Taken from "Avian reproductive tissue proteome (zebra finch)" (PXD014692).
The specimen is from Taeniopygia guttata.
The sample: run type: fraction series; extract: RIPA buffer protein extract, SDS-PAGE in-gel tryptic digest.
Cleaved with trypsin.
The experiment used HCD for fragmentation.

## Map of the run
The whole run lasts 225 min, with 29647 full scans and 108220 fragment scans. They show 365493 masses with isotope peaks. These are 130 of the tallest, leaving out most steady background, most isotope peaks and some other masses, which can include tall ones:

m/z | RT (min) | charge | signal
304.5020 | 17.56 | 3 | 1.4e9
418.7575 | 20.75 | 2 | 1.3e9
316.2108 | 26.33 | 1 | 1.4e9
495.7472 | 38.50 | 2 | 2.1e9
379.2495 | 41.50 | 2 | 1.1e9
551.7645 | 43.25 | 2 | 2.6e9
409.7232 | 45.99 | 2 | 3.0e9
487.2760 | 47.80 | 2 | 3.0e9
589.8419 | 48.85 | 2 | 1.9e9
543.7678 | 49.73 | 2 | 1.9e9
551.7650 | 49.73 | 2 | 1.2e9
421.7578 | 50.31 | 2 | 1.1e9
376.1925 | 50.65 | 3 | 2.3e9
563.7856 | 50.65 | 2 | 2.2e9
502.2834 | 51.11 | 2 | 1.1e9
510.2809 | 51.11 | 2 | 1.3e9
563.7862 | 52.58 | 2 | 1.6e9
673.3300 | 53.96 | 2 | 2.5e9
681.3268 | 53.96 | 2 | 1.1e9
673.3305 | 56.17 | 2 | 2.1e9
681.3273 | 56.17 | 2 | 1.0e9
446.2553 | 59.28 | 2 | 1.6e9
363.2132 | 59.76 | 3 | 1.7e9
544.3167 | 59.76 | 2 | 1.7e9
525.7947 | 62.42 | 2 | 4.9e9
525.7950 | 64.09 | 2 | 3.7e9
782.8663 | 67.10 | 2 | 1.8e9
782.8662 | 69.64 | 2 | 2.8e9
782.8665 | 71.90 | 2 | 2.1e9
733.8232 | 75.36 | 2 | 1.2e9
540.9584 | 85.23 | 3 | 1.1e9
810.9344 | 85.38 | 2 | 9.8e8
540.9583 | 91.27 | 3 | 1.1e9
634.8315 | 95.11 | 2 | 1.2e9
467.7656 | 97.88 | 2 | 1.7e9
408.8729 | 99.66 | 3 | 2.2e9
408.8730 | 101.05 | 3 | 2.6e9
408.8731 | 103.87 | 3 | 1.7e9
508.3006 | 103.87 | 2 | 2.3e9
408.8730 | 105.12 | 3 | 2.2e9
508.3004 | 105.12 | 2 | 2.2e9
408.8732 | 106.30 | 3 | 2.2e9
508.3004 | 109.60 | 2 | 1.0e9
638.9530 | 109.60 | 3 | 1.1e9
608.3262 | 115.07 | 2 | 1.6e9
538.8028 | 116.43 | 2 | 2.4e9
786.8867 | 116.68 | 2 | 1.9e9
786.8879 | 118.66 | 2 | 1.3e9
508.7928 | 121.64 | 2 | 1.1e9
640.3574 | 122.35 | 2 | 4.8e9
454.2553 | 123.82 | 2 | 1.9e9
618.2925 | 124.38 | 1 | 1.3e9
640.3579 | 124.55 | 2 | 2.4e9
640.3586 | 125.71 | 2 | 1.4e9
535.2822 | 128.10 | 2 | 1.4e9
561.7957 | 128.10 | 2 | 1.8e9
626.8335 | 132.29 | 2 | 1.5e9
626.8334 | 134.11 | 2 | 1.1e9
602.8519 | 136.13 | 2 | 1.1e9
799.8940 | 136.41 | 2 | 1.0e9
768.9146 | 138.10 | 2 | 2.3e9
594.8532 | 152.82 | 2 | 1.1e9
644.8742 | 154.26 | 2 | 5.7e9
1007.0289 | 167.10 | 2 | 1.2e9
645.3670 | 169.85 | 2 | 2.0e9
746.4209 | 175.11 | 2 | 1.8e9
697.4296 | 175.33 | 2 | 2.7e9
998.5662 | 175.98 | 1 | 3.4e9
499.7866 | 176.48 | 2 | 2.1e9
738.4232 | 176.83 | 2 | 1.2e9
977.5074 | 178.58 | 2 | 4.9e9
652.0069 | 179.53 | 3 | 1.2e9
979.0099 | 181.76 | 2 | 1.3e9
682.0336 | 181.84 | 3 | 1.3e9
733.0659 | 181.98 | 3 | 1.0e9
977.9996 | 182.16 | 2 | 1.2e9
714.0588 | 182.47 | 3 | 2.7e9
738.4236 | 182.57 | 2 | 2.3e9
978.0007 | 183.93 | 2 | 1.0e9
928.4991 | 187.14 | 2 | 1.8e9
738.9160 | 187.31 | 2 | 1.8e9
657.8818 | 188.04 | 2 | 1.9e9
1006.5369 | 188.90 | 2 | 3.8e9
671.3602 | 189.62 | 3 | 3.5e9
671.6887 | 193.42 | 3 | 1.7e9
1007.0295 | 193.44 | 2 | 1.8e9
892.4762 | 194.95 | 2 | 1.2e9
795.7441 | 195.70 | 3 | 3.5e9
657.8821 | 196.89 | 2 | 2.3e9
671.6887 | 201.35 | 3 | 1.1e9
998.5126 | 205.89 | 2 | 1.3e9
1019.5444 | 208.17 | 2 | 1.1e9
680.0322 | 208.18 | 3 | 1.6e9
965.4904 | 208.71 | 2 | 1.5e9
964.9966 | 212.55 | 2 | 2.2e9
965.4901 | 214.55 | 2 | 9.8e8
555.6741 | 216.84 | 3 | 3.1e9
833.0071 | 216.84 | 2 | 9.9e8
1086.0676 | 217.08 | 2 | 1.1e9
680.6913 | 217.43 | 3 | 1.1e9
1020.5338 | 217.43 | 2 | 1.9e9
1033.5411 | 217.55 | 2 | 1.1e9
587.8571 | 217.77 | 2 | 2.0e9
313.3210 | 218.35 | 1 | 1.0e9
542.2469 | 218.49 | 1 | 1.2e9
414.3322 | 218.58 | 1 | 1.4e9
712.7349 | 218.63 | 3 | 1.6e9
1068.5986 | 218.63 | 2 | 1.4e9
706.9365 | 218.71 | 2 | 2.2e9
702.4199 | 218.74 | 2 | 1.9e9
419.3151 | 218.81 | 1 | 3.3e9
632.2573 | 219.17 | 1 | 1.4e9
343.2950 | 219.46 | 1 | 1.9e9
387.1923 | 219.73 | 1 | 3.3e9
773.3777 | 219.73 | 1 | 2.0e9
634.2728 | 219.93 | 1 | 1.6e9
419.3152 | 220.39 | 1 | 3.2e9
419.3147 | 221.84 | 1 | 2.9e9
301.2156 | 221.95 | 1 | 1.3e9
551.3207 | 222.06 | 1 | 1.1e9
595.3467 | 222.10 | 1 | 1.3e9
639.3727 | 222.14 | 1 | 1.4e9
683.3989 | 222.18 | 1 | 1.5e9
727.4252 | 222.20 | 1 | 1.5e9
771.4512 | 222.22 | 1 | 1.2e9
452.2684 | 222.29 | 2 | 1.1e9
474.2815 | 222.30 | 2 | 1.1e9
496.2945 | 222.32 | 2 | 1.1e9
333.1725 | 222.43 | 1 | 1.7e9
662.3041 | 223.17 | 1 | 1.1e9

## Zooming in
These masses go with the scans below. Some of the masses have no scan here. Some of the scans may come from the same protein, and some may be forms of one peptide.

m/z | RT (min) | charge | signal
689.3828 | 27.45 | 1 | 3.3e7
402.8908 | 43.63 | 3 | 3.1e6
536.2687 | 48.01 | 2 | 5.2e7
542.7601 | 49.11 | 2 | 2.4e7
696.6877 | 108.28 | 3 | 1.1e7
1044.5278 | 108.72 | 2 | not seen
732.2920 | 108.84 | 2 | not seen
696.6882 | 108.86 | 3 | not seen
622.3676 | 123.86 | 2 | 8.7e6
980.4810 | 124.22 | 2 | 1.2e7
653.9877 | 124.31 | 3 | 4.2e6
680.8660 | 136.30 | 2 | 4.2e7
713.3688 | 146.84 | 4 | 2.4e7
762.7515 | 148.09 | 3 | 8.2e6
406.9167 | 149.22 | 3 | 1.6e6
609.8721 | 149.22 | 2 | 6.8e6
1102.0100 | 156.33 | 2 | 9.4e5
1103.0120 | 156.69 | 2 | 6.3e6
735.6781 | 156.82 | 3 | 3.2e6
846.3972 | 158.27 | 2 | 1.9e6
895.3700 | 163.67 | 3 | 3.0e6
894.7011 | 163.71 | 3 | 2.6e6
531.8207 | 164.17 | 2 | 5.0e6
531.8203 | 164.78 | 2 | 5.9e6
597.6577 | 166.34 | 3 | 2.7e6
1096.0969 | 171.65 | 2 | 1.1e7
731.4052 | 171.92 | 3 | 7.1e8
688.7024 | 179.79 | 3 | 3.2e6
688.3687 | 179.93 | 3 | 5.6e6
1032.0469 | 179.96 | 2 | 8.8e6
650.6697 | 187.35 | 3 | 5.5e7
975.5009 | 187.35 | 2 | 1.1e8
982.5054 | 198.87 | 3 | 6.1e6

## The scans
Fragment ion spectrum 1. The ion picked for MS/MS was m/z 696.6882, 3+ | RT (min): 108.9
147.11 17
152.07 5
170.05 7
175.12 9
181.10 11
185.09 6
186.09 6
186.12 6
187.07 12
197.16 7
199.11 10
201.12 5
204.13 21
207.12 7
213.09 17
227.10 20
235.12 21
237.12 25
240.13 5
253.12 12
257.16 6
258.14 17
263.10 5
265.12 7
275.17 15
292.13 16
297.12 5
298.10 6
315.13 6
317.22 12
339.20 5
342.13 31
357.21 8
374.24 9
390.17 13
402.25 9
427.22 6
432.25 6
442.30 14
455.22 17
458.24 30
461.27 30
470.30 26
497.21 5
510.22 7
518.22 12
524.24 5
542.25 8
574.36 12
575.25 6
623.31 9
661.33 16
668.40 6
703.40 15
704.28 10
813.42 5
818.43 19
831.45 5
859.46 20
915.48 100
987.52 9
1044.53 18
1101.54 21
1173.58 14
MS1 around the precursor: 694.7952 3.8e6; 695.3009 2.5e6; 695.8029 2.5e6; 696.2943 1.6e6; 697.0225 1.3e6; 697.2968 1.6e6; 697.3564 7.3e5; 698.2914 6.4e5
Candidate: KIDLPEYQGEPDEISVQK (confidence 99%)
Annotation: y1 (147.11) | internal PD-CO (185.09) | internal QG (186.09) | internal GE (187.07) | internal PE-CO (199.11) | internal IS (201.12) | internal PD (213.09) | internal PE (227.10) | y2-NH3 (258.14) | y2 (275.17) | internal YQ (292.13) | internal QGE-H2O (297.12) | internal QGE (315.13) | b3-H2O (339.20) | internal EPD (342.13) | b3 (357.21) | y3 (374.24) | internal PEY (390.17) | a4 (442.30) | internal DLPE (455.22) | y8++ (458.24) | y4 (461.27) | b4 (470.30) | internal PEYQ (518.22) | internal PDEIS (542.25) | y5 (574.36) | internal PEYQG (575.25) | y6 (703.40) | internal PEYQGE (704.28) | y7 (818.43) | b7 (859.46) | y8 (915.48) | b8 (987.52) | b9 (1044.53) | y10 (1101.54) | b10 (1173.58)

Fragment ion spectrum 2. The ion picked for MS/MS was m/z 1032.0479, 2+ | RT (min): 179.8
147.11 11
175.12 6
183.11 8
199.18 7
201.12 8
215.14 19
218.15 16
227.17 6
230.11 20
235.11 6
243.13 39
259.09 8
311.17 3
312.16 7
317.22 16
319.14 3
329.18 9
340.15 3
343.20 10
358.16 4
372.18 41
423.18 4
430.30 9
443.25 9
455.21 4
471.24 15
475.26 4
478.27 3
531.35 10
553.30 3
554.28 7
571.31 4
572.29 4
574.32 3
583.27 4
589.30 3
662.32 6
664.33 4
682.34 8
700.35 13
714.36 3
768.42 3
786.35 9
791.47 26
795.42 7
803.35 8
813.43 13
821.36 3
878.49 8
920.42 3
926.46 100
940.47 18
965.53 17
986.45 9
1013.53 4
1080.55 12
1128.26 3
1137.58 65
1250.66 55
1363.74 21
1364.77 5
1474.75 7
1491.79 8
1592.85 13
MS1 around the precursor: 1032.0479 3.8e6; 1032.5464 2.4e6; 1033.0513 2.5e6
Candidate: LEEVTQILGDSSPYTLVAK (confidence 99%)
Annotation: y1 (147.11) | internal IL-CO (199.18) | y2-NH3 (201.12) | a2 (215.14) | y2 (218.15) | internal IL (227.17) | internal TQ (230.11) | b2 (243.13) | internal EE (259.09) | internal VTQ-H2O (311.17) | y3 (317.22) | internal VTQ (329.18) | internal EEV-H2O (340.15) | internal TQI (343.20) | internal EEV (358.16) | b3 (372.18) | y4 (430.30) | b4 (471.24) | internal PYTL (475.26) | y5 (531.35) | b5-H2O (554.28) | b5 (572.29) | internal PYTLV (574.32) | b6-H2O (682.34) | b6 (700.35) | y7 (791.47) | b7-H2O (795.42) | b7 (813.43) | y8 (878.49) | y9 (965.53) | y10 (1080.55) | y11 (1137.58) | y12 (1250.66) | y13 (1363.74) | y14-NH3 (1474.75) | y14 (1491.79) | y15 (1592.85)

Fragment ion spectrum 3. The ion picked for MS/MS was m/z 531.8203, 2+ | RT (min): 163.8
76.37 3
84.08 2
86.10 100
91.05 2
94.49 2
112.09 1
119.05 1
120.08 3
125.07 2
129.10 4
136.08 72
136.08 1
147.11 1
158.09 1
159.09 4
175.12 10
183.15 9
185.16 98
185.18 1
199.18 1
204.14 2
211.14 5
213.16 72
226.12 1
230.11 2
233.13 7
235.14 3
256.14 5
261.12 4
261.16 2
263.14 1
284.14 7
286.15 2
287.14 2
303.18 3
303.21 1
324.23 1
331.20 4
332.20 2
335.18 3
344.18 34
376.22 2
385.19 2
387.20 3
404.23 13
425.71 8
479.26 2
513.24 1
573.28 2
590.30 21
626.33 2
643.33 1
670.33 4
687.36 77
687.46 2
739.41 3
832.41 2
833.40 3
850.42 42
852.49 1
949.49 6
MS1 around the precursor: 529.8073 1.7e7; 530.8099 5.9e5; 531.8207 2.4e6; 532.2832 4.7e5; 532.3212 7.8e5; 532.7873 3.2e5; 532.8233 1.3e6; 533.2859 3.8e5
Candidate: LPILFFANK (confidence 99%)
Annotation: immonium K-NH3 (84.08) | immonium L/I (86.10) | immonium F (120.08) | y1-H2O (129.10) | y1 (147.11) | a2 (183.15) | b2 (211.14) | y2 (261.16) | b3 (324.23) | y3 (332.20) | y4 (479.26) | y5 (626.33) | y6 (739.41) | y7 (852.49)

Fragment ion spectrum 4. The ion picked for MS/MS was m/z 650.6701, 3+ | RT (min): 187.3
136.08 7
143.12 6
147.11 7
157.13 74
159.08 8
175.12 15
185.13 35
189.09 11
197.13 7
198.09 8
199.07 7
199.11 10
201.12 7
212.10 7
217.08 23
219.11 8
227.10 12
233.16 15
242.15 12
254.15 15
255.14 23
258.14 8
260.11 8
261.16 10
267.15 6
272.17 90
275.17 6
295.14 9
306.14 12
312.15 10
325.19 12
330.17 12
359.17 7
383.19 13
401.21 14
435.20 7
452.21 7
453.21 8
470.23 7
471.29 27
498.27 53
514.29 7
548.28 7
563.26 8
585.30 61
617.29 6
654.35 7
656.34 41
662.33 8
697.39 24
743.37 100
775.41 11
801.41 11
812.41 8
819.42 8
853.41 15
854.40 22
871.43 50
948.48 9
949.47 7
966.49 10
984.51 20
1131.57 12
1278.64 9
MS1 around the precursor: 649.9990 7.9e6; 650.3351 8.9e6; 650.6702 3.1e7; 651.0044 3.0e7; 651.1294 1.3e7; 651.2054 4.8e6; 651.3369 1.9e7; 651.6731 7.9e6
Candidate: ALSELSAFFLQSASPEPR (confidence 99%)
Annotation: a2 (157.13) | internal SA (159.08) | y1 (175.12) | b2 (185.13) | internal SE-CO (189.09) | internal SE-H2O (199.07) | internal PE-CO (199.11) | internal LS (201.12) | internal SE (217.08) | internal AF (219.11) | internal PE (227.10) | internal FL-CO (233.16) | internal LQ (242.15) | b3-H2O (254.15) | y2-NH3 (255.14) | internal FL (261.16) | internal FF-CO (267.15) | y2 (272.17) | internal FF (295.14) | internal SAF (306.14) | internal LSE-H2O (312.15) | internal LSE (330.17) | b4-H2O (383.19) | internal SAFF (453.21) | y4 (498.27) | b5 (514.29) | y5 (585.30) | b7-H2O (654.35) | y6 (656.34) | y7 (743.37) | b8-H2O (801.41) | b8 (819.42) | y8-H2O (853.41) | y8-NH3 (854.40) | y8 (871.43) | b9-H2O (948.48) | b9 (966.49) | y9 (984.51) | y10 (1131.57) | y11 (1278.64)

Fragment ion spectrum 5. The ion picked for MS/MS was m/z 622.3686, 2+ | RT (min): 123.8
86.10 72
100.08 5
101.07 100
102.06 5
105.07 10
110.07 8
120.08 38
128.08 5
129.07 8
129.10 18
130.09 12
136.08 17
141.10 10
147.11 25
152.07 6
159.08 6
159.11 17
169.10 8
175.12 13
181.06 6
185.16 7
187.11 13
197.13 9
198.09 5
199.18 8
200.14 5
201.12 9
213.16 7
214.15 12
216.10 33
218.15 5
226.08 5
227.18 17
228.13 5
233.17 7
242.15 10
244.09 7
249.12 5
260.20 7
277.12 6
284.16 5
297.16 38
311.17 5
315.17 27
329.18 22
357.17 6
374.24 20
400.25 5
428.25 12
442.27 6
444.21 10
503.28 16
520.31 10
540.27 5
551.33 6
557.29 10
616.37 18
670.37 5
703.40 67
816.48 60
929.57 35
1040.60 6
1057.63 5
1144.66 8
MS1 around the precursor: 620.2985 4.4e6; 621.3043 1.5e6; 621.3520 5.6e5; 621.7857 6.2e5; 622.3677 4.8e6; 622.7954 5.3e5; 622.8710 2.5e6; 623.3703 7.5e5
Candidate: VSQLLSLENIK (confidence 99%)
Annotation: immonium L/I (86.10) | immonium Q (101.07) | immonium E (102.06) | y1-H2O (129.10) | y1-NH3 (130.09) | y1 (147.11) | a2 (159.11) | b2-H2O (169.10) | b2 (187.11) | internal SQ-H2O (198.09) | internal LL-CO (199.18) | internal NI-CO (200.14) | internal LS (201.12) | internal QL-CO (214.15) | internal SQ (216.10) | internal EN-H2O (226.08) | internal LL (227.18) | internal NI (228.13) | internal QL (242.15) | internal EN (244.09) | y2 (260.20) | b3-H2O (297.16) | internal SQL-H2O (311.17) | b3 (315.17) | internal SQL (329.18) | y3 (374.24) | a4 (400.25) | b4 (428.25) | internal SQLL (442.27) | internal SLEN (444.21) | y4 (503.28) | y9-H2O++ (520.31) | y5 (616.37) | y6 (703.40) | y7 (816.48) | y8 (929.57) | y9-NH3 (1040.60) | y9 (1057.63) | y10 (1144.66)

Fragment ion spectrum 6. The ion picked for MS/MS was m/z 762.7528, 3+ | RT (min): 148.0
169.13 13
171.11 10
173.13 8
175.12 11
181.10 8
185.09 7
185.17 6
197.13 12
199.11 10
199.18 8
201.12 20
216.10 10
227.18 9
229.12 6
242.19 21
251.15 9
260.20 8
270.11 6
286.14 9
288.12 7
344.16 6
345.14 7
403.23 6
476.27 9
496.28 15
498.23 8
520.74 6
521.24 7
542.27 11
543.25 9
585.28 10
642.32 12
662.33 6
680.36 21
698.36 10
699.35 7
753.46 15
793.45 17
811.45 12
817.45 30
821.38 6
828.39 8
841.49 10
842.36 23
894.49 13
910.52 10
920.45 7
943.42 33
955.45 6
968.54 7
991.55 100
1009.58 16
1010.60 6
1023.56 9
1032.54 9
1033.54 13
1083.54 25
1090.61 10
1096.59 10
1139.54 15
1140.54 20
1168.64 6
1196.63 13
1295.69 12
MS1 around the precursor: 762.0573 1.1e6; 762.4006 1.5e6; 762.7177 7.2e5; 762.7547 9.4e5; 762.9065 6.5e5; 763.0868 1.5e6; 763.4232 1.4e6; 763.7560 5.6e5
Candidate: LKPSNAQTQDIVPTIGFSIEK (confidence 90%)
Annotation: b2 (242.19) | internal TQD (345.14) | y4 (476.27) | y9++ (496.28) | b10++ (542.27) | y6 (680.36) | y7 (793.45) | y8 (894.49) | y9 (991.55) | b10 (1083.54) | y10 (1090.61) | a11 (1168.64) | b11 (1196.63) | b12 (1295.69)
Likely interfering peptide: HLYEVGEDPVLSQPVM[+15.9949]VDLK [z=3] - b2 (251.15) | y2 (260.20) | b4 (543.25) | b5 (642.32) | y7 (817.45) | b7 (828.39) | b8 (943.42) | y9 (1032.54) | b10 (1139.54)

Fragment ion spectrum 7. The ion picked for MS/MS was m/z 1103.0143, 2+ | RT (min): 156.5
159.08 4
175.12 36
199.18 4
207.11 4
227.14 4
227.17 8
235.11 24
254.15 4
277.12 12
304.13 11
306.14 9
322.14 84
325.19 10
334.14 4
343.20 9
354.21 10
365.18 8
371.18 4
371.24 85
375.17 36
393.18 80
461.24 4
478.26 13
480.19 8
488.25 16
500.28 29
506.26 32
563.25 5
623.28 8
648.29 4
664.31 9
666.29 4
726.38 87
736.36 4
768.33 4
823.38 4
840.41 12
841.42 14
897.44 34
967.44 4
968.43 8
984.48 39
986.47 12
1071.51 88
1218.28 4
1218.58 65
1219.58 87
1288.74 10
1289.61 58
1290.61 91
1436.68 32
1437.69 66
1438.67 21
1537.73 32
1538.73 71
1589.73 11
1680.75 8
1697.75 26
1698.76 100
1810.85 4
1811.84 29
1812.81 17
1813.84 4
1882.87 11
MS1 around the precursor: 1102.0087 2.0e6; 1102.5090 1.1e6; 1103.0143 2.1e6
Candidate: SAYALC[+57.0215]TFAFSSGNPEEPVR picked at isotope +2 (confidence 99%)
Annotation: b2 (159.08) | y1 (175.12) | internal AY-CO (207.11) | internal AY (235.11) | b3-H2O (304.13) | internal AYA (306.14) | b3 (322.14) | y3-NH3 (354.21) | a4 (365.18) | y3 (371.24) | b4-H2O (375.17) | b4 (393.18) | a5 (478.26) | internal C[+57.0215]TFA (480.19) | b5-H2O (488.25) | y4 (500.28) | b5 (506.26) | b6-H2O (648.29) | b6 (666.29) | y6 (726.38) | y7 (840.41) | y7 isotope (841.42) | y8 (897.44) | b9-H2O (967.44) | y9 (984.48) | y10 (1071.51) | y11 (1218.58) | y11 isotope (1219.58) | y12 (1289.61) | y12 isotope (1290.61) | y13 (1436.68) | y13 isotope (1437.69) | y14 (1537.73) | y14 isotope (1538.73) | y15-NH3 (1680.75) | y15 (1697.75) | y15 isotope (1698.76) | y16 (1810.85) | y16 isotope (1811.84)

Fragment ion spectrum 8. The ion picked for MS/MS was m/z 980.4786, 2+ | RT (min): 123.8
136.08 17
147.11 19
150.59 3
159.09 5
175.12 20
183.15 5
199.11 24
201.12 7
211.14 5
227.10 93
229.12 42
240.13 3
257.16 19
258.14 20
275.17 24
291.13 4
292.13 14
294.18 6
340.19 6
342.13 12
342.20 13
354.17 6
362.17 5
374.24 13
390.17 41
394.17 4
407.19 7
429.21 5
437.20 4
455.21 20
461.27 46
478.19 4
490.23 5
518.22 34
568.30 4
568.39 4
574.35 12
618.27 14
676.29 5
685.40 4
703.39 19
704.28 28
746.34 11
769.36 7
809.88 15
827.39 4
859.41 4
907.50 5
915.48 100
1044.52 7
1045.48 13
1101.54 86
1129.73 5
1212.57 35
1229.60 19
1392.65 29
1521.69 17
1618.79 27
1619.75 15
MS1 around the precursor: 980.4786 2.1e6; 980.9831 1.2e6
Against scan 1, the neutral mass is about 128.10 Da lighter. Shared peaks include scan 1's y1, y2, y3, y4, y5, y6, y8 and y10. Shifted by that mass: that scan's b3 to 229.12 (b2 here), b4 to 342.20 (b3 here), b8 to 859.41 (b7 here), b10 to 1045.48 (b9 here).
Candidate: IDLPEYQGEPDEISVQK (confidence 99%)
Annotation: immonium Y (136.08) | y1 (147.11) | internal LP-CO (183.15) | internal PE-CO (199.11) | a2 (201.12) | internal LP (211.14) | internal PE (227.10) | b2 (229.12) | y2-H2O (257.16) | y2-NH3 (258.14) | y2 (275.17) | internal YQ (292.13) | internal LPE (340.19) | internal EPD (342.13) | b3 (342.20) | y3 (374.24) | internal PEY (390.17) | internal DLPE (455.21) | y4 (461.27) | internal EYQG (478.19) | internal PEYQ (518.22) | b5 (568.30) | y5 (574.35) | y6-H2O (685.40) | y6 (703.39) | y14++ (809.88) | b7 (859.41) | y8 (915.48) | y9 (1044.52) | b9 (1045.48) | y10 (1101.54) | y11-NH3 (1212.57) | y11 (1229.60) | y12 (1392.65) | y13 (1521.69)

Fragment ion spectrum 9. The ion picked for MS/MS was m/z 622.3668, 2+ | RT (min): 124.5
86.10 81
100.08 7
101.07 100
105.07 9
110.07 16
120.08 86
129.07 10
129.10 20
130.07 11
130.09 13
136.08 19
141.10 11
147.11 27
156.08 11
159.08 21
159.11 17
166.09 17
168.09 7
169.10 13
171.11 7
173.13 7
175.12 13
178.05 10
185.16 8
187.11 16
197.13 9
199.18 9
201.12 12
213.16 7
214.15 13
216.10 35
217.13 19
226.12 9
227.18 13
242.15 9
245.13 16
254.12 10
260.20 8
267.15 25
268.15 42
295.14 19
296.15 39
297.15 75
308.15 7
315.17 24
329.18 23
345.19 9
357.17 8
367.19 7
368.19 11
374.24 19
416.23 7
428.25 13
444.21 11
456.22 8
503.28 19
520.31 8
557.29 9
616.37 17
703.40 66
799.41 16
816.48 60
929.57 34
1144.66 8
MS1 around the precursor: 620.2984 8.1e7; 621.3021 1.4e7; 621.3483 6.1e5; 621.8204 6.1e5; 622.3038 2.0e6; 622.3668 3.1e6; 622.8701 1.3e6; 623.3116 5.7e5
Same precursor as scan 5. Shared peaks include that scan's y2, y3, y4, y5, y6, y7, y8 and y10.
Candidate: VSQLLSLENIK (confidence 99%)
Annotation: immonium L/I (86.10) | immonium Q (101.07) | y1-H2O (129.10) | y1-NH3 (130.09) | y1 (147.11) | a2 (159.11) | b2-H2O (169.10) | b2 (187.11) | y2 (260.20) | b3-H2O (297.15) | b3 (315.17) | internal SQL (329.18) | y3 (374.24) | b4 (428.25) | internal SLEN (444.21) | y4 (503.28) | y9-H2O++ (520.31) | y5 (616.37) | y6 (703.40) | y7 (816.48) | y8 (929.57) | y10 (1144.66)

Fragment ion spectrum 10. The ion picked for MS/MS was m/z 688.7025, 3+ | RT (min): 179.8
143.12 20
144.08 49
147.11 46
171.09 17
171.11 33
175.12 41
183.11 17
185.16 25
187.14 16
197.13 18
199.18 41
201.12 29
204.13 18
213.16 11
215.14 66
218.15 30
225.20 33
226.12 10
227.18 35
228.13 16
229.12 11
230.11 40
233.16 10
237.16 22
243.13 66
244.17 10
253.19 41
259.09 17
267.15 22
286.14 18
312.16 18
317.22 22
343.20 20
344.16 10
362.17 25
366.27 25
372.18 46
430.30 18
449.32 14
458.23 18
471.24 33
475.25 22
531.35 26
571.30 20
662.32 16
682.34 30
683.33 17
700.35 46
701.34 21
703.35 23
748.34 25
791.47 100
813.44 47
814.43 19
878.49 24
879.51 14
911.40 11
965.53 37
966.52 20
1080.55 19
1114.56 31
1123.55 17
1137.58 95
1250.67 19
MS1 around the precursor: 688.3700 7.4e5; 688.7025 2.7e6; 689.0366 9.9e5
Candidate: LEEVTQILGDSSPYTLVAK picked at isotope +1 (confidence 99%)
Annotation: internal LG-CO (143.12) | y1 (147.11) | internal LG (171.11) | internal LV-CO (185.16) | internal IL-CO (199.18) | y2-NH3 (201.12) | internal LV (213.16) | a2 (215.14) | y2 (218.15) | internal IL (227.18) | internal EV (229.12) | internal TQ (230.11) | b2 (243.13) | internal EE (259.09) | internal LGD (286.14) | y3 (317.22) | internal TQI (343.20) | internal PYT-H2O (344.16) | internal PYT (362.17) | b3 (372.18) | y4 (430.30) | b4 (471.24) | internal PYTL (475.25) | y5 (531.35) | b6-H2O (682.34) | b6-NH3 (683.33) | b6 (700.35) | y7 (791.47) | b7 (813.44) | y8 (878.49) | y9 (965.53) | b9-NH3 (966.52) | y10 (1080.55) | y11 (1137.58) | y12 (1250.67)

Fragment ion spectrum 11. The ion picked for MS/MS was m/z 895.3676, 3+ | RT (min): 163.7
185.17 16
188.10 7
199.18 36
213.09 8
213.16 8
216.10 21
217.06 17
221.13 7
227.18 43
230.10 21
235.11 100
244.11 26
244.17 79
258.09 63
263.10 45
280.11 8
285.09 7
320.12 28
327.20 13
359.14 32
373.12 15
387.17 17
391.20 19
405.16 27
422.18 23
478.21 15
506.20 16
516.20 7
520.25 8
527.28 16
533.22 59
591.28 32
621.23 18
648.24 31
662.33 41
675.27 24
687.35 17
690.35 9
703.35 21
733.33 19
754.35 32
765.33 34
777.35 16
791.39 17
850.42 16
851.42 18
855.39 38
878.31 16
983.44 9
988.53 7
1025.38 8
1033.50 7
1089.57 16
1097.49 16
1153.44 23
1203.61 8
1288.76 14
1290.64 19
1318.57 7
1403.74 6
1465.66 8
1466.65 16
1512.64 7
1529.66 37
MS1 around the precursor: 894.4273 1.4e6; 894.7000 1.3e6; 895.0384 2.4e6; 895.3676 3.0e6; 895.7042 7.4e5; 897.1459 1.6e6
Candidate: DFGWDPC[+57.0215]FQPN[+0.9840]GYNQTYAEM[+15.9949]PK picked at isotope +2 (confidence 85%)
Annotation: internal DP (213.09) | internal PC[+57.0215]-CO (230.10) | a2 (235.11) | internal GW (244.11) | y2 (244.17) | internal PC[+57.0215] (258.09) | b2 (263.10) | b3 (320.12) | y3-CH4SO (327.20) | internal GWD (359.14) | internal DPC[+57.0215] (373.12) | y3 (391.20) | internal PC[+57.0215]F (405.16) | a4 (478.21) | b4 (506.20) | y5-CH4SO (527.28) | internal PC[+57.0215]FQ (533.22) | y5 (591.28) | b5 (621.23) | internal PN[+0.9840]GYNQ (675.27) | y6-CH4SO (690.35) | y13-CH4SO++ (733.33) | y6 (754.35) | y13++ (765.33) | y7-CH4SO (791.39) | y7 (855.39) | b7 (878.31) | y8 (983.44) | b8 (1025.38) | y9 (1097.49) | b9 (1153.44) | y13-CH4SO (1465.66) | y13-CH4SO isotope (1466.65) | y13-NH3 (1512.64) | y13 (1529.66)

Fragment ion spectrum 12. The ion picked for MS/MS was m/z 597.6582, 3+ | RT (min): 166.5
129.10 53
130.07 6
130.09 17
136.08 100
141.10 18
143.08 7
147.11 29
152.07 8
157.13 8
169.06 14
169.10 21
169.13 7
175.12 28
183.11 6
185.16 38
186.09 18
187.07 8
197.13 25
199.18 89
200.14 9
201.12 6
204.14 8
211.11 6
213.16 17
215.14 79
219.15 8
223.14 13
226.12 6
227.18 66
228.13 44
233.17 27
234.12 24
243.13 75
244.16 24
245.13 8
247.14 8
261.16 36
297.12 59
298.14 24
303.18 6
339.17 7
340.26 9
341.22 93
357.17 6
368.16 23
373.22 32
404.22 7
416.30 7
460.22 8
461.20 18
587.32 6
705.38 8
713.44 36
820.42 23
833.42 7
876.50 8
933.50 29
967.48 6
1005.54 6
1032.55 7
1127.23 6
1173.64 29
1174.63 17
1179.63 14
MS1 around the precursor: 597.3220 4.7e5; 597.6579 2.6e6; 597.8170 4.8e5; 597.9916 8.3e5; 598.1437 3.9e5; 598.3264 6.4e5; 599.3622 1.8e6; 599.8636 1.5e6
Candidate: EGQAIIFVIDSSDKLR (confidence 99%)
Annotation: b2-H2O (169.06) | y1 (175.12) | b2 (187.07) | y3-NH3++ (200.14) | b3-H2O (297.12) | b4-H2O (368.16) | y3 (416.30) | y6 (705.38) | y7 (820.42) | y8 (933.50) | y10 (1179.63)

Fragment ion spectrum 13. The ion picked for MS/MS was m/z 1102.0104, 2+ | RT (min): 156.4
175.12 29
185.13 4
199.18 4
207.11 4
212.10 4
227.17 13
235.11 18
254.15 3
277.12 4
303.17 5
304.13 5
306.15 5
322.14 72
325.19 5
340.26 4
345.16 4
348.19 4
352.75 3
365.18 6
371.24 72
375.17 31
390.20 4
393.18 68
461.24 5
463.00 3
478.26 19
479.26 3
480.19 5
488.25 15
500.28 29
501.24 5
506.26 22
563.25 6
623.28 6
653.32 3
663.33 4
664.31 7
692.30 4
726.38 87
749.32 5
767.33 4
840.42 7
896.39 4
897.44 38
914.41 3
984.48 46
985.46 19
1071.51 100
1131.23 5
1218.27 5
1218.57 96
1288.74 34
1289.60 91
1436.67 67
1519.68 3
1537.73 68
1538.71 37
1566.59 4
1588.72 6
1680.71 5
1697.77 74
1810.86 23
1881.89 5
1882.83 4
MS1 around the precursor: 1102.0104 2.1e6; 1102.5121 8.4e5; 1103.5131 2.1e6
Candidate: SAYALC[+57.0215]TFAFSSGNPEEPVR (confidence 99%)
Annotation: y1 (175.12) | internal AL (185.13) | internal AY-CO (207.11) | internal NP (212.10) | internal AY (235.11) | b3-H2O (304.13) | internal AYA (306.15) | b3 (322.14) | internal ALC[+57.0215] (345.16) | internal YAL (348.19) | a4 (365.18) | y3 (371.24) | b4-H2O (375.17) | b4 (393.18) | a5 (478.26) | b5-H2O (488.25) | y4 (500.28) | b5 (506.26) | y6 (726.38) | b7-H2O (749.32) | b7 (767.33) | y7 (840.42) | b8-H2O (896.39) | y8 (897.44) | b8 (914.41) | y9 (984.48) | y10 (1071.51) | y11 (1218.57) | y12 (1289.60) | y13 (1436.67) | y14 (1537.73) | y15-NH3 (1680.71) | y15 (1697.77) | y16 (1810.86) | y17 (1881.89)

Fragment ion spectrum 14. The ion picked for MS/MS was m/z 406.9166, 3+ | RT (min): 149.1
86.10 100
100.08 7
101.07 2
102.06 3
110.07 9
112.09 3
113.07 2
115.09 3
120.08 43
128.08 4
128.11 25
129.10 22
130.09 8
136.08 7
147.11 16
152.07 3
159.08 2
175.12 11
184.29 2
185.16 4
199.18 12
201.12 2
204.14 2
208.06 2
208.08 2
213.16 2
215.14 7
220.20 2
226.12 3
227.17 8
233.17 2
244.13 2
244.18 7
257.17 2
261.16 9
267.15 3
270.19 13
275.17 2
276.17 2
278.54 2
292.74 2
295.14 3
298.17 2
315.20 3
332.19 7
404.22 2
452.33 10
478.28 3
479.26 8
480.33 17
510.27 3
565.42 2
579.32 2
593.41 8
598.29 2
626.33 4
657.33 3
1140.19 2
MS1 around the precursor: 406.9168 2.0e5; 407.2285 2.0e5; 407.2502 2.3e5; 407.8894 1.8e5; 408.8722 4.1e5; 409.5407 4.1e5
Compared with scan 3, this peptide measures about 156.10 Da heavier. The peaks in common include scan 3's y1, y2, y3, y4 and y5. Moved by the same mass: scan 3's b3 to 480.33 (b4 here).
Candidate: RLPILFFANK (confidence 99%)
Annotation: immonium L/I (86.10) | immonium R-NH3 (112.09) | immonium F (120.08) | y1-H2O (129.10) | y1-NH3 (130.09) | y1 (147.11) | b3-H2O++ (175.12) | internal IL-CO (199.18) | internal IL (227.17) | y2-NH3 (244.13) | y2 (261.16) | internal FF-CO (267.15) | b2 (270.19) | internal FF (295.14) | y3 (332.19) | a4 (452.33) | y4 (479.26) | b4 (480.33) | a5 (565.42) | b5 (593.41) | y5 (626.33)

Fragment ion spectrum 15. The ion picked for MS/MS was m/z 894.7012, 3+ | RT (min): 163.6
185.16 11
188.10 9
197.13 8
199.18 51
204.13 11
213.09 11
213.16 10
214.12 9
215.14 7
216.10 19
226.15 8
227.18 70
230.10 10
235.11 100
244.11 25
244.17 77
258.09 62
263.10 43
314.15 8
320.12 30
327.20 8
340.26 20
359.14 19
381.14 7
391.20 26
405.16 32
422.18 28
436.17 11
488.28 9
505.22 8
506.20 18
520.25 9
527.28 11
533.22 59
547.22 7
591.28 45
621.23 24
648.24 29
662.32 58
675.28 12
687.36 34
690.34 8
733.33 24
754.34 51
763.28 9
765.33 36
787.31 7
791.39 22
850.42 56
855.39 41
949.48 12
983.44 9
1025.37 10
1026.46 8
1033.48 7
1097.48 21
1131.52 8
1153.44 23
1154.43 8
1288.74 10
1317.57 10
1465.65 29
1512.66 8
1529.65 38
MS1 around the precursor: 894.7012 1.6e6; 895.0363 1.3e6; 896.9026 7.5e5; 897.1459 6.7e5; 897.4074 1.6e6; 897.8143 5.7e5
Candidate: DFGWDPC[+57.0215]FQPN[+0.9840]GYNQTYAEM[+15.9949]PK (confidence 90%)
Annotation: internal DP (213.09) | y2-H2O (226.15) | internal PC[+57.0215]-CO (230.10) | a2 (235.11) | internal GW (244.11) | y2 (244.17) | internal PC[+57.0215] (258.09) | b2 (263.10) | b3 (320.12) | y3-CH4SO (327.20) | internal GWD (359.14) | y3 (391.20) | internal C[+57.0215]FQ (436.17) | b4 (506.20) | y4 (520.25) | y5-CH4SO (527.28) | internal PC[+57.0215]FQ (533.22) | internal PN[+0.9840]GYN (547.22) | y5 (591.28) | b5 (621.23) | internal PN[+0.9840]GYNQ (675.28) | y6-CH4SO (690.34) | y13-CH4SO++ (733.33) | y6 (754.34) | y13++ (765.33) | y7-CH4SO (791.39) | y7 (855.39) | y8 (983.44) | b8 (1025.37) | y9 (1097.48) | b9 (1153.44) | y11 (1317.57) | y13-CH4SO (1465.65) | y13-NH3 (1512.66) | y13 (1529.65)

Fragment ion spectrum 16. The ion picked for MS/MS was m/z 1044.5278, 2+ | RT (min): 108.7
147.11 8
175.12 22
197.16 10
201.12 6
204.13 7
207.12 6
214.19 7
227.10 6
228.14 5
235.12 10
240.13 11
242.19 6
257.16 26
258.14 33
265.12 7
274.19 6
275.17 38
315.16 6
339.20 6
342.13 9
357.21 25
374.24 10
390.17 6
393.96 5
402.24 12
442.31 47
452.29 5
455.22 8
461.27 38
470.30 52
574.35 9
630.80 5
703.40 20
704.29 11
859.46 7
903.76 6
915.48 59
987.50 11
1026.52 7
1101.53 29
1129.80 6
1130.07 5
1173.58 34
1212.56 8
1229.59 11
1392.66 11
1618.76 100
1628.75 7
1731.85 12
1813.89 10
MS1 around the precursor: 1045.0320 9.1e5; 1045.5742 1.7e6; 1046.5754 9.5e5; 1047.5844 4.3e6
The same neutral mass as scan 1, in a different charge state and at about the same time. Shared peaks include scan 1's y1, y2, y3, y4, y5, y6, y8 and y10.
Candidate: KIDLPEYQGEPDEISVQK (confidence 99%)
Annotation: y1 (147.11) | internal IS (201.12) | a2 (214.19) | internal PE (227.10) | internal VQ (228.14) | b2 (242.19) | y2-H2O (257.16) | y2-NH3 (258.14) | y2 (275.17) | internal SVQ (315.16) | b3-H2O (339.20) | internal EPD (342.13) | b3 (357.21) | y3 (374.24) | internal PEY (390.17) | a4 (442.31) | b4-H2O (452.29) | internal DLPE (455.22) | y4 (461.27) | b4 (470.30) | y5 (574.35) | y6 (703.40) | internal PEYQGE (704.29) | b7 (859.46) | y8 (915.48) | b8 (987.50) | b9-H2O (1026.52) | y10 (1101.53) | b10 (1173.58) | y11-NH3 (1212.56) | y11 (1229.59) | y12 (1392.66) | y14 (1618.76) | y15 (1731.85) | b16 (1813.89)

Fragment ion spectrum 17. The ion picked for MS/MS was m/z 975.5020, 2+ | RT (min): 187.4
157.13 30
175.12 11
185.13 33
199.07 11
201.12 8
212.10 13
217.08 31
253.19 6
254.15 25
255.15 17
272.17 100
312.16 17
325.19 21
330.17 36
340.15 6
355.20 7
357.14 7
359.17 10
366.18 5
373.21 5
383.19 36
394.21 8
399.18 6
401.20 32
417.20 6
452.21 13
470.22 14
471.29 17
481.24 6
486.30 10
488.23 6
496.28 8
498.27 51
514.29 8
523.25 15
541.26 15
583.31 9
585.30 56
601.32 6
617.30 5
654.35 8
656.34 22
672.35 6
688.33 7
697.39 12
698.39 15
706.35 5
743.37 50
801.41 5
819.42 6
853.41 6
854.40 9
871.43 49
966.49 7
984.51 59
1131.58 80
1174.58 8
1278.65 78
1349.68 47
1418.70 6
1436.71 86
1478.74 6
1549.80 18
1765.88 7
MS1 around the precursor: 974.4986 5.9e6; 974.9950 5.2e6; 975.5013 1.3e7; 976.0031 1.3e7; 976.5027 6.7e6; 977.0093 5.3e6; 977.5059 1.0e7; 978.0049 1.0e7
The same neutral mass as scan 4, at another charge and at about the same time. The peaks in common include scan 4's y4, y5, y6, y7, y8, y9, y10 and y11.
Candidate: ALSELSAFFLQSASPEPR (confidence 99%)
Annotation: a2 (157.13) | y1 (175.12) | b2 (185.13) | internal SE-H2O (199.07) | internal LS (201.12) | internal SE (217.08) | b3-H2O (254.15) | y2-NH3 (255.15) | y2 (272.17) | internal LSE-H2O (312.16) | internal LSE (330.17) | internal AFF (366.18) | a4 (373.21) | b4-H2O (383.19) | b4 (401.20) | internal SELS (417.20) | y4-NH3 (481.24) | a5 (486.30) | b5-H2O (496.28) | y4 (498.27) | b5 (514.29) | b6-H2O (583.31) | y5 (585.30) | b6 (601.32) | b7-H2O (654.35) | y6 (656.34) | b7 (672.35) | y7 (743.37) | b8-H2O (801.41) | b8 (819.42) | y8-H2O (853.41) | y8-NH3 (854.40) | y8 (871.43) | b9 (966.49) | y9 (984.51) | y10 (1131.58) | y11 (1278.65) | y12 (1349.68) | y13-H2O (1418.70) | y13 (1436.71) | b15 (1549.80) | y16 (1765.88)

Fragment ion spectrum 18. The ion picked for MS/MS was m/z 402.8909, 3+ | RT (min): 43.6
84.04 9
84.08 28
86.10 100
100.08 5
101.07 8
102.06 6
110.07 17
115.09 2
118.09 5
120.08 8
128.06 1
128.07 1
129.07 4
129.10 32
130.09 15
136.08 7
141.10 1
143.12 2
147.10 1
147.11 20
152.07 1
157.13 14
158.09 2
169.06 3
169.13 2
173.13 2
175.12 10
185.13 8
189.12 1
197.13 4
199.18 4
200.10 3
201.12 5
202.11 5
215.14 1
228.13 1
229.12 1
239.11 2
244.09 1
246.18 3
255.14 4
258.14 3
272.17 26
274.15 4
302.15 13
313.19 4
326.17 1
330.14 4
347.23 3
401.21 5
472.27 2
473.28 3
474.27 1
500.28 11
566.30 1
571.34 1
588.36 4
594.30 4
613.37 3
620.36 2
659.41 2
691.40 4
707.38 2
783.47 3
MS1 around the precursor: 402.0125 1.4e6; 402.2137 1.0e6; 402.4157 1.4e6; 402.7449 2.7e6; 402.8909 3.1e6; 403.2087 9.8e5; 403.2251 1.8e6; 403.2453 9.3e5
Candidate: GQTHGLIVEPR (confidence 99%)
Annotation: immonium E-H2O (84.04) | immonium L/I (86.10) | immonium Q (101.07) | immonium E (102.06) | immonium H (110.07) | a2 (158.09) | b2-NH3 (169.06) | y1 (175.12) | internal VE-CO (201.12) | internal VE (229.12) | internal TH (239.11) | y2-NH3 (255.14) | y2 (272.17) | internal VEP (326.17) | y3 (401.21) | y4 (500.28) | a6 (566.30) | b6 (594.30) | y5 (613.37) | b7 (707.38) | y7 (783.47)

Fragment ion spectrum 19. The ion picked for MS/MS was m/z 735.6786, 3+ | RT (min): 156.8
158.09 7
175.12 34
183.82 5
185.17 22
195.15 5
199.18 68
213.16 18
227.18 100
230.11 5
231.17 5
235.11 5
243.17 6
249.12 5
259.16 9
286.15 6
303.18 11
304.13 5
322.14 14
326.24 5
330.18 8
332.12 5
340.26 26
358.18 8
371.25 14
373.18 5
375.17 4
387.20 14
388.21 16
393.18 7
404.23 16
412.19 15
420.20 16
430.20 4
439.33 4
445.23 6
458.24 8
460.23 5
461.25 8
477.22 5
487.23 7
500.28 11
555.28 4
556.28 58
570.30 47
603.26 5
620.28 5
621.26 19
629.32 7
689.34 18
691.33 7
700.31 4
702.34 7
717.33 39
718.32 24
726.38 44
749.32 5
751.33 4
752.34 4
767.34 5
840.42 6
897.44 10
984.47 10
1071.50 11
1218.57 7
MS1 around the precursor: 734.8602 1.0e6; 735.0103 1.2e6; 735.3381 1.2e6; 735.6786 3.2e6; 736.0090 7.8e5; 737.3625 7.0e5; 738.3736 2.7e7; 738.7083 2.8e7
Candidate: SAYALC[+57.0215]TFAFSSGNPEEPVR picked at isotope +2 (confidence 99%)
Annotation: y1-NH3 (158.09) | y1 (175.12) | b3-H2O (304.13) | b3 (322.14) | b4-H2O (375.17) | b4 (393.18) | y4 (500.28) | y5 (629.32) | y6 (726.38) | b7-H2O (749.32) | b7 (767.34) | y7 (840.42) | y8 (897.44) | y9 (984.47) | y10 (1071.50) | y11 (1218.57)

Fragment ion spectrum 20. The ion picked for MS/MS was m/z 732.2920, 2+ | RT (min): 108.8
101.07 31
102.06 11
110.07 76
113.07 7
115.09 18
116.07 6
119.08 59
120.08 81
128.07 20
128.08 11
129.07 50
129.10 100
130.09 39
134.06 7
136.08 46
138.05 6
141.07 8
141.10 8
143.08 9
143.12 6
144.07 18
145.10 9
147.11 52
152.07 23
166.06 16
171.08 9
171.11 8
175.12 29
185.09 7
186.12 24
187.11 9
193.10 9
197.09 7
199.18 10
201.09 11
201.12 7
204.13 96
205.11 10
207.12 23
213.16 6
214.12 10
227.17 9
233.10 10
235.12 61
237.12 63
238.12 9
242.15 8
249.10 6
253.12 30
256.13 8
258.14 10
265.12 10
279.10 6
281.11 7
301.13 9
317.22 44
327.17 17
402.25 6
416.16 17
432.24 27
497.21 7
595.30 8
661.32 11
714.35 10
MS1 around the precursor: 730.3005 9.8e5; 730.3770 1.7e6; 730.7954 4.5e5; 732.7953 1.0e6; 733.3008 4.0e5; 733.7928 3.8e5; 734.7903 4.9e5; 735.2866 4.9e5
Candidate: unidentified

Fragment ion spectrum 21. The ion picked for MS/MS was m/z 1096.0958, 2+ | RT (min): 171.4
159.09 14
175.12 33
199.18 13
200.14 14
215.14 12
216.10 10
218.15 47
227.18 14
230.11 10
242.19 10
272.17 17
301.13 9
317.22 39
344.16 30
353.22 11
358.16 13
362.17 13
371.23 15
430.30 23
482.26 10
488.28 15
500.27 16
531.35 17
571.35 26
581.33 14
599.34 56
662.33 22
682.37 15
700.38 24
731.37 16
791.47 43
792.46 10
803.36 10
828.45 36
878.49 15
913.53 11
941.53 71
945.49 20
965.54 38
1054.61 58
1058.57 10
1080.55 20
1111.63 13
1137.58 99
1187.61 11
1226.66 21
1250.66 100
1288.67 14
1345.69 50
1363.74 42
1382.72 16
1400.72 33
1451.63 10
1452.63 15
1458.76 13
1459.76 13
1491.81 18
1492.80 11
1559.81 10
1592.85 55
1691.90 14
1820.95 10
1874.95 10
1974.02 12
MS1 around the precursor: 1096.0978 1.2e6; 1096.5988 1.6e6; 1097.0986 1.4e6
Relative to scan 2, this peptide measures about 128.10 Da heavier. Recurring here: scan 2's y8, y9, y10, y11, y12, y13, y14 and y15. Moved by the same mass: scan 2's b2 to 371.23 (b3 here), b3 to 500.27 (b4 here), b4 to 599.34 (b5 here), b5 to 700.38 (b6 here), b6 to 828.45 (b7 here).
Candidate: KLEEVTQILGDSSPYTLVAK (confidence 99%)
Annotation: internal IL-CO (199.18) | y2-H2O (200.14) | internal TL (215.14) | y2 (218.15) | internal IL (227.18) | internal TQ (230.11) | b2 (242.19) | y3 (317.22) | internal PYT-H2O (344.16) | b3-H2O (353.22) | internal EEV (358.16) | internal PYT (362.17) | b3 (371.23) | y4 (430.30) | b4-H2O (482.26) | b4 (500.27) | y5 (531.35) | b5-H2O (581.33) | b5 (599.34) | y13++ (682.37) | b6 (700.38) | y7 (791.47) | b7 (828.45) | y8 (878.49) | a8 (913.53) | b8 (941.53) | y9 (965.54) | b9 (1054.61) | y10 (1080.55) | b10 (1111.63) | y11 (1137.58) | b11 (1226.66) | y12 (1250.66) | y13 (1363.74) | b13-H2O (1382.72) | b13 (1400.72) | y14 (1491.81) | y15 (1592.85) | y16 (1691.90) | y17 (1820.95) | b17 (1874.95) | b18 (1974.02)

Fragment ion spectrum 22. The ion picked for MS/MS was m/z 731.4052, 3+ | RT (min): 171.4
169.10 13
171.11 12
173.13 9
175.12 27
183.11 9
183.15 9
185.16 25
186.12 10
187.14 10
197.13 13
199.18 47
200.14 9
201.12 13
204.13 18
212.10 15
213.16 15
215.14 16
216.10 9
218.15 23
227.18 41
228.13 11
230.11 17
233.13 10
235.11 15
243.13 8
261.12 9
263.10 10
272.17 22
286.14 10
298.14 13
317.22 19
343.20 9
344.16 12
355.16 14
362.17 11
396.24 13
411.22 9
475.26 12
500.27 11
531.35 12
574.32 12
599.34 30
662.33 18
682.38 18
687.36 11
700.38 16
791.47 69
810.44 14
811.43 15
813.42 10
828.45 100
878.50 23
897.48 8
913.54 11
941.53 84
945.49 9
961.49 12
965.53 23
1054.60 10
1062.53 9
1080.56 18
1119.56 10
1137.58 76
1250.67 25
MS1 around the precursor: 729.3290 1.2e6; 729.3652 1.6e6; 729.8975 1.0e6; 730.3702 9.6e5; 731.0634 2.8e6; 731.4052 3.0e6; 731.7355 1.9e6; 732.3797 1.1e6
Candidate: KLEEVTQILGDSSPYTLVAK picked at isotope +1 (confidence 99%)
Annotation: internal LG (171.11) | internal LV-CO (185.16) | internal TL-CO (187.14) | internal TL-H2O (197.13) | internal IL-CO (199.18) | y2-H2O (200.14) | y2-NH3 (201.12) | internal TQ-H2O (212.10) | internal LV (213.16) | internal TL (215.14) | y2 (218.15) | internal IL (227.18) | internal TQ (230.11) | internal PY-CO (233.13) | internal LE (243.13) | internal PY (261.12) | internal LGD (286.14) | y3 (317.22) | internal TQI (343.20) | internal PYT-H2O (344.16) | internal PYT (362.17) | y7++ (396.24) | internal PYTL (475.26) | b4 (500.27) | y5 (531.35) | b5 (599.34) | y13++ (682.38) | y7 (791.47) | b7-H2O (810.44) | b7 (828.45) | y8 (878.50) | a8 (913.54) | b8 (941.53) | y9 (965.53) | y10 (1080.56) | y11-H2O (1119.56) | y11 (1137.58) | y12 (1250.67)

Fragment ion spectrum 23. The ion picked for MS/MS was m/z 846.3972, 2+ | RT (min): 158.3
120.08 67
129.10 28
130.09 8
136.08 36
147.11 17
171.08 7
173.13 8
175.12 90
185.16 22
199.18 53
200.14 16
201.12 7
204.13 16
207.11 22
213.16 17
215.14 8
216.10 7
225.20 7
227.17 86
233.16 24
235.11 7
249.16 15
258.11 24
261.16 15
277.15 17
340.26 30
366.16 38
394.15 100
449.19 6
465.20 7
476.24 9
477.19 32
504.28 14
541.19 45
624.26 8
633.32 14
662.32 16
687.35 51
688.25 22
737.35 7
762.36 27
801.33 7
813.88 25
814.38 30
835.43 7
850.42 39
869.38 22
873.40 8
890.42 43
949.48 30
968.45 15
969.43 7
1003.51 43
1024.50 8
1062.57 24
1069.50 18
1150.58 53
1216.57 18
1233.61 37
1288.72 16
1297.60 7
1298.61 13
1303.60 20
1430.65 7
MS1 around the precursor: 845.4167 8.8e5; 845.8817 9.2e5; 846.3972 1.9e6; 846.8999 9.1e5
Candidate: TSSLSFTVFDMSGQGK (confidence 99%)
Annotation: immonium F (120.08) | y1-H2O (129.10) | y1-NH3 (130.09) | y1 (147.11) | b2-H2O (171.08) | y2 (204.13) | b3-H2O (258.11) | b5 (476.24) | y8 (869.38) | y9 (968.45) | y10 (1069.50) | b11 (1216.57) | b12 (1303.60)

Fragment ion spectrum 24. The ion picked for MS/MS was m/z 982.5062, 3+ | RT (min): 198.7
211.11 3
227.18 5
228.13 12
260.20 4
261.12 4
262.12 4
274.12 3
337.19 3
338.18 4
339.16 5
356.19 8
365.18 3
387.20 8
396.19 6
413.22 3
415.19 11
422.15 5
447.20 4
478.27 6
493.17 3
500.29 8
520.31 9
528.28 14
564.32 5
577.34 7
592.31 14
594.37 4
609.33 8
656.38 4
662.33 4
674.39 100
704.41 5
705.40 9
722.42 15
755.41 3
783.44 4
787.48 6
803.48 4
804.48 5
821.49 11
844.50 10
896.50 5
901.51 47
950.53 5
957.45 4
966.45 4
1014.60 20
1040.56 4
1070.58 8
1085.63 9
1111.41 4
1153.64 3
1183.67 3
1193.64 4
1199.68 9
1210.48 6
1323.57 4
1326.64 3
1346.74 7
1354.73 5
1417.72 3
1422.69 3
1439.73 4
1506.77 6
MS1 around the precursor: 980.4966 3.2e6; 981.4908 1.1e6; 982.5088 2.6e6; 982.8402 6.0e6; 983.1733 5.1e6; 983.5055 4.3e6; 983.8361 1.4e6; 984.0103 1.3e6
Candidate: QVQGPVIVEDTC[+57.0215]LC[+57.0215]FNALGGLPGPYIK (confidence 99%)
Annotation: b2-NH3 (211.11) | b2 (228.13) | y2 (260.20) | internal PY (261.12) | internal FN (262.12) | internal C[+57.0215]L (274.12) | b3-H2O (338.18) | b3-NH3 (339.16) | b3 (356.19) | b4-NH3 (396.19) | b4 (413.22) | internal PGPY (415.19) | internal C[+57.0215]FN (422.15) | y4 (520.31) | internal PGPYI (528.28) | y5 (577.34) | b6-NH3 (592.31) | b6 (609.33) | y6 (674.39) | b7-H2O (704.41) | b7-NH3 (705.40) | b7 (722.42) | y7 (787.48) | b8-H2O (803.48) | b8 (821.49) | y8 (844.50) | y9 (901.51) | b9 (950.53) | y10 (1014.60) | y11 (1085.63) | y12 (1199.68) | b12 (1326.64) | y13 (1346.74) | b13-NH3 (1422.69) | b13 (1439.73) | y14 (1506.77)

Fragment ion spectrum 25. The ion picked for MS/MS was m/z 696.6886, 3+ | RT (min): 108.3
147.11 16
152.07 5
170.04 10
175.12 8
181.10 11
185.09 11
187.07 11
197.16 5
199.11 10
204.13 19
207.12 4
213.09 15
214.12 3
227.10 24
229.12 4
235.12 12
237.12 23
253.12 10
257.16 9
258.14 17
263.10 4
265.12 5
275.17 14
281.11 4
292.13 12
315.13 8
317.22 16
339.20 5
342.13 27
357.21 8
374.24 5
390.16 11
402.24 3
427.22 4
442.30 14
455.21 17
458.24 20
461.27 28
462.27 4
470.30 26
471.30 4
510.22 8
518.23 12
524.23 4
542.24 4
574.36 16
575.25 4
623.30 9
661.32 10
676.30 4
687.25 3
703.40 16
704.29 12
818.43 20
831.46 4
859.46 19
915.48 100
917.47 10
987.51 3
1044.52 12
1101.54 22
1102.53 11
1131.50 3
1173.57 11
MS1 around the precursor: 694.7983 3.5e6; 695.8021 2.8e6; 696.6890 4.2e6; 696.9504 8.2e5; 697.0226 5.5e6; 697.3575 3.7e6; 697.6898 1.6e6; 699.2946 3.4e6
The same precursor as scan 1. Shared peaks include that scan's y3, y4, y5, y6, y7, y8, y8++ and y10.
Candidate: KIDLPEYQGEPDEISVQK (confidence 99%)
Annotation: y1 (147.11) | internal PD-CO (185.09) | internal GE (187.07) | internal PE-CO (199.11) | internal PD (213.09) | internal PE (227.10) | internal ID (229.12) | y2-H2O (257.16) | y2-NH3 (258.14) | y2 (275.17) | internal YQ (292.13) | internal QGE (315.13) | b3-H2O (339.20) | internal EPD (342.13) | b3 (357.21) | y3 (374.24) | internal PEY (390.16) | a4 (442.30) | internal DLPE (455.21) | y8++ (458.24) | y4 (461.27) | b4 (470.30) | internal PEYQ (518.23) | internal PDEIS (542.24) | y5 (574.36) | internal PEYQG (575.25) | y6 (703.40) | internal PEYQGE (704.29) | y7 (818.43) | a7 (831.46) | b7 (859.46) | y8 (915.48) | b8 (987.51) | b9 (1044.52) | y10 (1101.54) | b10 (1173.57)

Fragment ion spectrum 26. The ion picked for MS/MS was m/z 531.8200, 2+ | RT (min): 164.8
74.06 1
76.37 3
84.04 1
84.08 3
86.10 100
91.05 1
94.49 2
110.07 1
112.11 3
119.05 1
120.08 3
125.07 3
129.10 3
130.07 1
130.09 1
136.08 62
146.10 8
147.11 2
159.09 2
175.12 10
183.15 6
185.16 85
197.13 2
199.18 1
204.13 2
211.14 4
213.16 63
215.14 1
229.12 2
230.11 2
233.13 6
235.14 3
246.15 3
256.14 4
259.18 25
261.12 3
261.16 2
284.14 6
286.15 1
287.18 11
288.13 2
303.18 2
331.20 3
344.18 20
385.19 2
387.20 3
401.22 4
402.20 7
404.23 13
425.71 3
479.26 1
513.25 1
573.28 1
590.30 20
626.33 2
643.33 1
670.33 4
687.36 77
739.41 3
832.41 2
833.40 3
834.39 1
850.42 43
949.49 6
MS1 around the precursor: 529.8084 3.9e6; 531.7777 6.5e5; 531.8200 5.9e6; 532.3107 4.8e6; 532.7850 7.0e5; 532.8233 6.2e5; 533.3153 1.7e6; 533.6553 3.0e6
The same precursor as scan 3. Shared peaks include scan 3's b2, y1, y2, y4, y5 and y6.
Candidate: LPILFFANK (confidence 99%)
Annotation: immonium K-NH3 (84.08) | immonium L/I (86.10) | immonium F (120.08) | y1-H2O (129.10) | y1-NH3 (130.09) | y1 (147.11) | a2 (183.15) | b2 (211.14) | y2 (261.16) | y4 (479.26) | y5 (626.33) | y6 (739.41)

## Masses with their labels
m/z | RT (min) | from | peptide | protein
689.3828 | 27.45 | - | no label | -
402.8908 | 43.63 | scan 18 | GQTHGLIVEPR | ITPA
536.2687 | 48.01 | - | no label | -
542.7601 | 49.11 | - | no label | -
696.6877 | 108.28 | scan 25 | KIDLPEYQGEPDEISVQK | ITPA
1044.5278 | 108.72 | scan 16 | KIDLPEYQGEPDEISVQK | ITPA
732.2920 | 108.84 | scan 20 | no label | -
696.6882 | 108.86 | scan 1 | KIDLPEYQGEPDEISVQK | ITPA
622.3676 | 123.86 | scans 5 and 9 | VSQLLSLENIK | ARL6
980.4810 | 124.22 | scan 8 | IDLPEYQGEPDEISVQK | ITPA
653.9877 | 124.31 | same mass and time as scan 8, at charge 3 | IDLPEYQGEPDEISVQK | ITPA
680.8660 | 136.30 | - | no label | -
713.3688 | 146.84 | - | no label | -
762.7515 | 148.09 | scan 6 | LKPSNAQTQDIVPTIGFSIEK | ARL6
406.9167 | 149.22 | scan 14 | RLPILFFANK | ARL6
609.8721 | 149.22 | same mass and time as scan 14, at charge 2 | RLPILFFANK | ARL6
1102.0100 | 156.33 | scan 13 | SAYALC[+57.0215]TFAFSSGNPEEPVR | ITPA
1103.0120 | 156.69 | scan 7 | SAYALC[+57.0215]TFAFSSGNPEEPVR picked at isotope +2 | ITPA
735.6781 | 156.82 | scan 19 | SAYALC[+57.0215]TFAFSSGNPEEPVR picked at isotope +2 | ITPA
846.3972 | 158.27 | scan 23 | TSSLSFTVFDMSGQGK | ARL6
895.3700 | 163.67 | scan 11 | DFGWDPC[+57.0215]FQPN[+0.9840]GYNQTYAEM[+15.9949]PK picked at isotope +2 | ITPA
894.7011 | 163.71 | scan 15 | DFGWDPC[+57.0215]FQPN[+0.9840]GYNQTYAEM[+15.9949]PK | ITPA
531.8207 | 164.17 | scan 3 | LPILFFANK | ARL6
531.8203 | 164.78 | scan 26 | LPILFFANK | ARL6
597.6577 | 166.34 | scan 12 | EGQAIIFVIDSSDKLR | ARL6
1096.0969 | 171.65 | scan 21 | KLEEVTQILGDSSPYTLVAK | ITPA
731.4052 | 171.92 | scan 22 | KLEEVTQILGDSSPYTLVAK picked at isotope +1 | ITPA
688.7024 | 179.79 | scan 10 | LEEVTQILGDSSPYTLVAK picked at isotope +1 | ITPA
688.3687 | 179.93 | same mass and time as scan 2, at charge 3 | LEEVTQILGDSSPYTLVAK | ITPA
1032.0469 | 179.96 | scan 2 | LEEVTQILGDSSPYTLVAK | ITPA
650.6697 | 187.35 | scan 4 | ALSELSAFFLQSASPEPR | ITPA
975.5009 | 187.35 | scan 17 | ALSELSAFFLQSASPEPR | ITPA
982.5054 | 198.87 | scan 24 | QVQGPVIVEDTC[+57.0215]LC[+57.0215]FNALGGLPGPYIK | ITPA

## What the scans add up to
- Scans 1, 2, 4, 7, 8, 10, 11, 13, 15, 16, 17, 18, 19, 21, 22, 24 and 25: 9 peptides of Inosine triphosphate pyrophosphatase (ITPA, B5FZM9). These scans cover residues 18-55, 62-88, 110-129, 133-143, 147-168 and 180-197 of its 201 residues.
- Scans 3, 5, 6, 9, 12, 14, 23 and 26: 6 peptides of ADP-ribosylation factor-like protein 6 (ARL6, H0ZTF1). These scans cover residues 37-57, 60-75, 86-101, 122-131 and 143-153 of its 194 residues.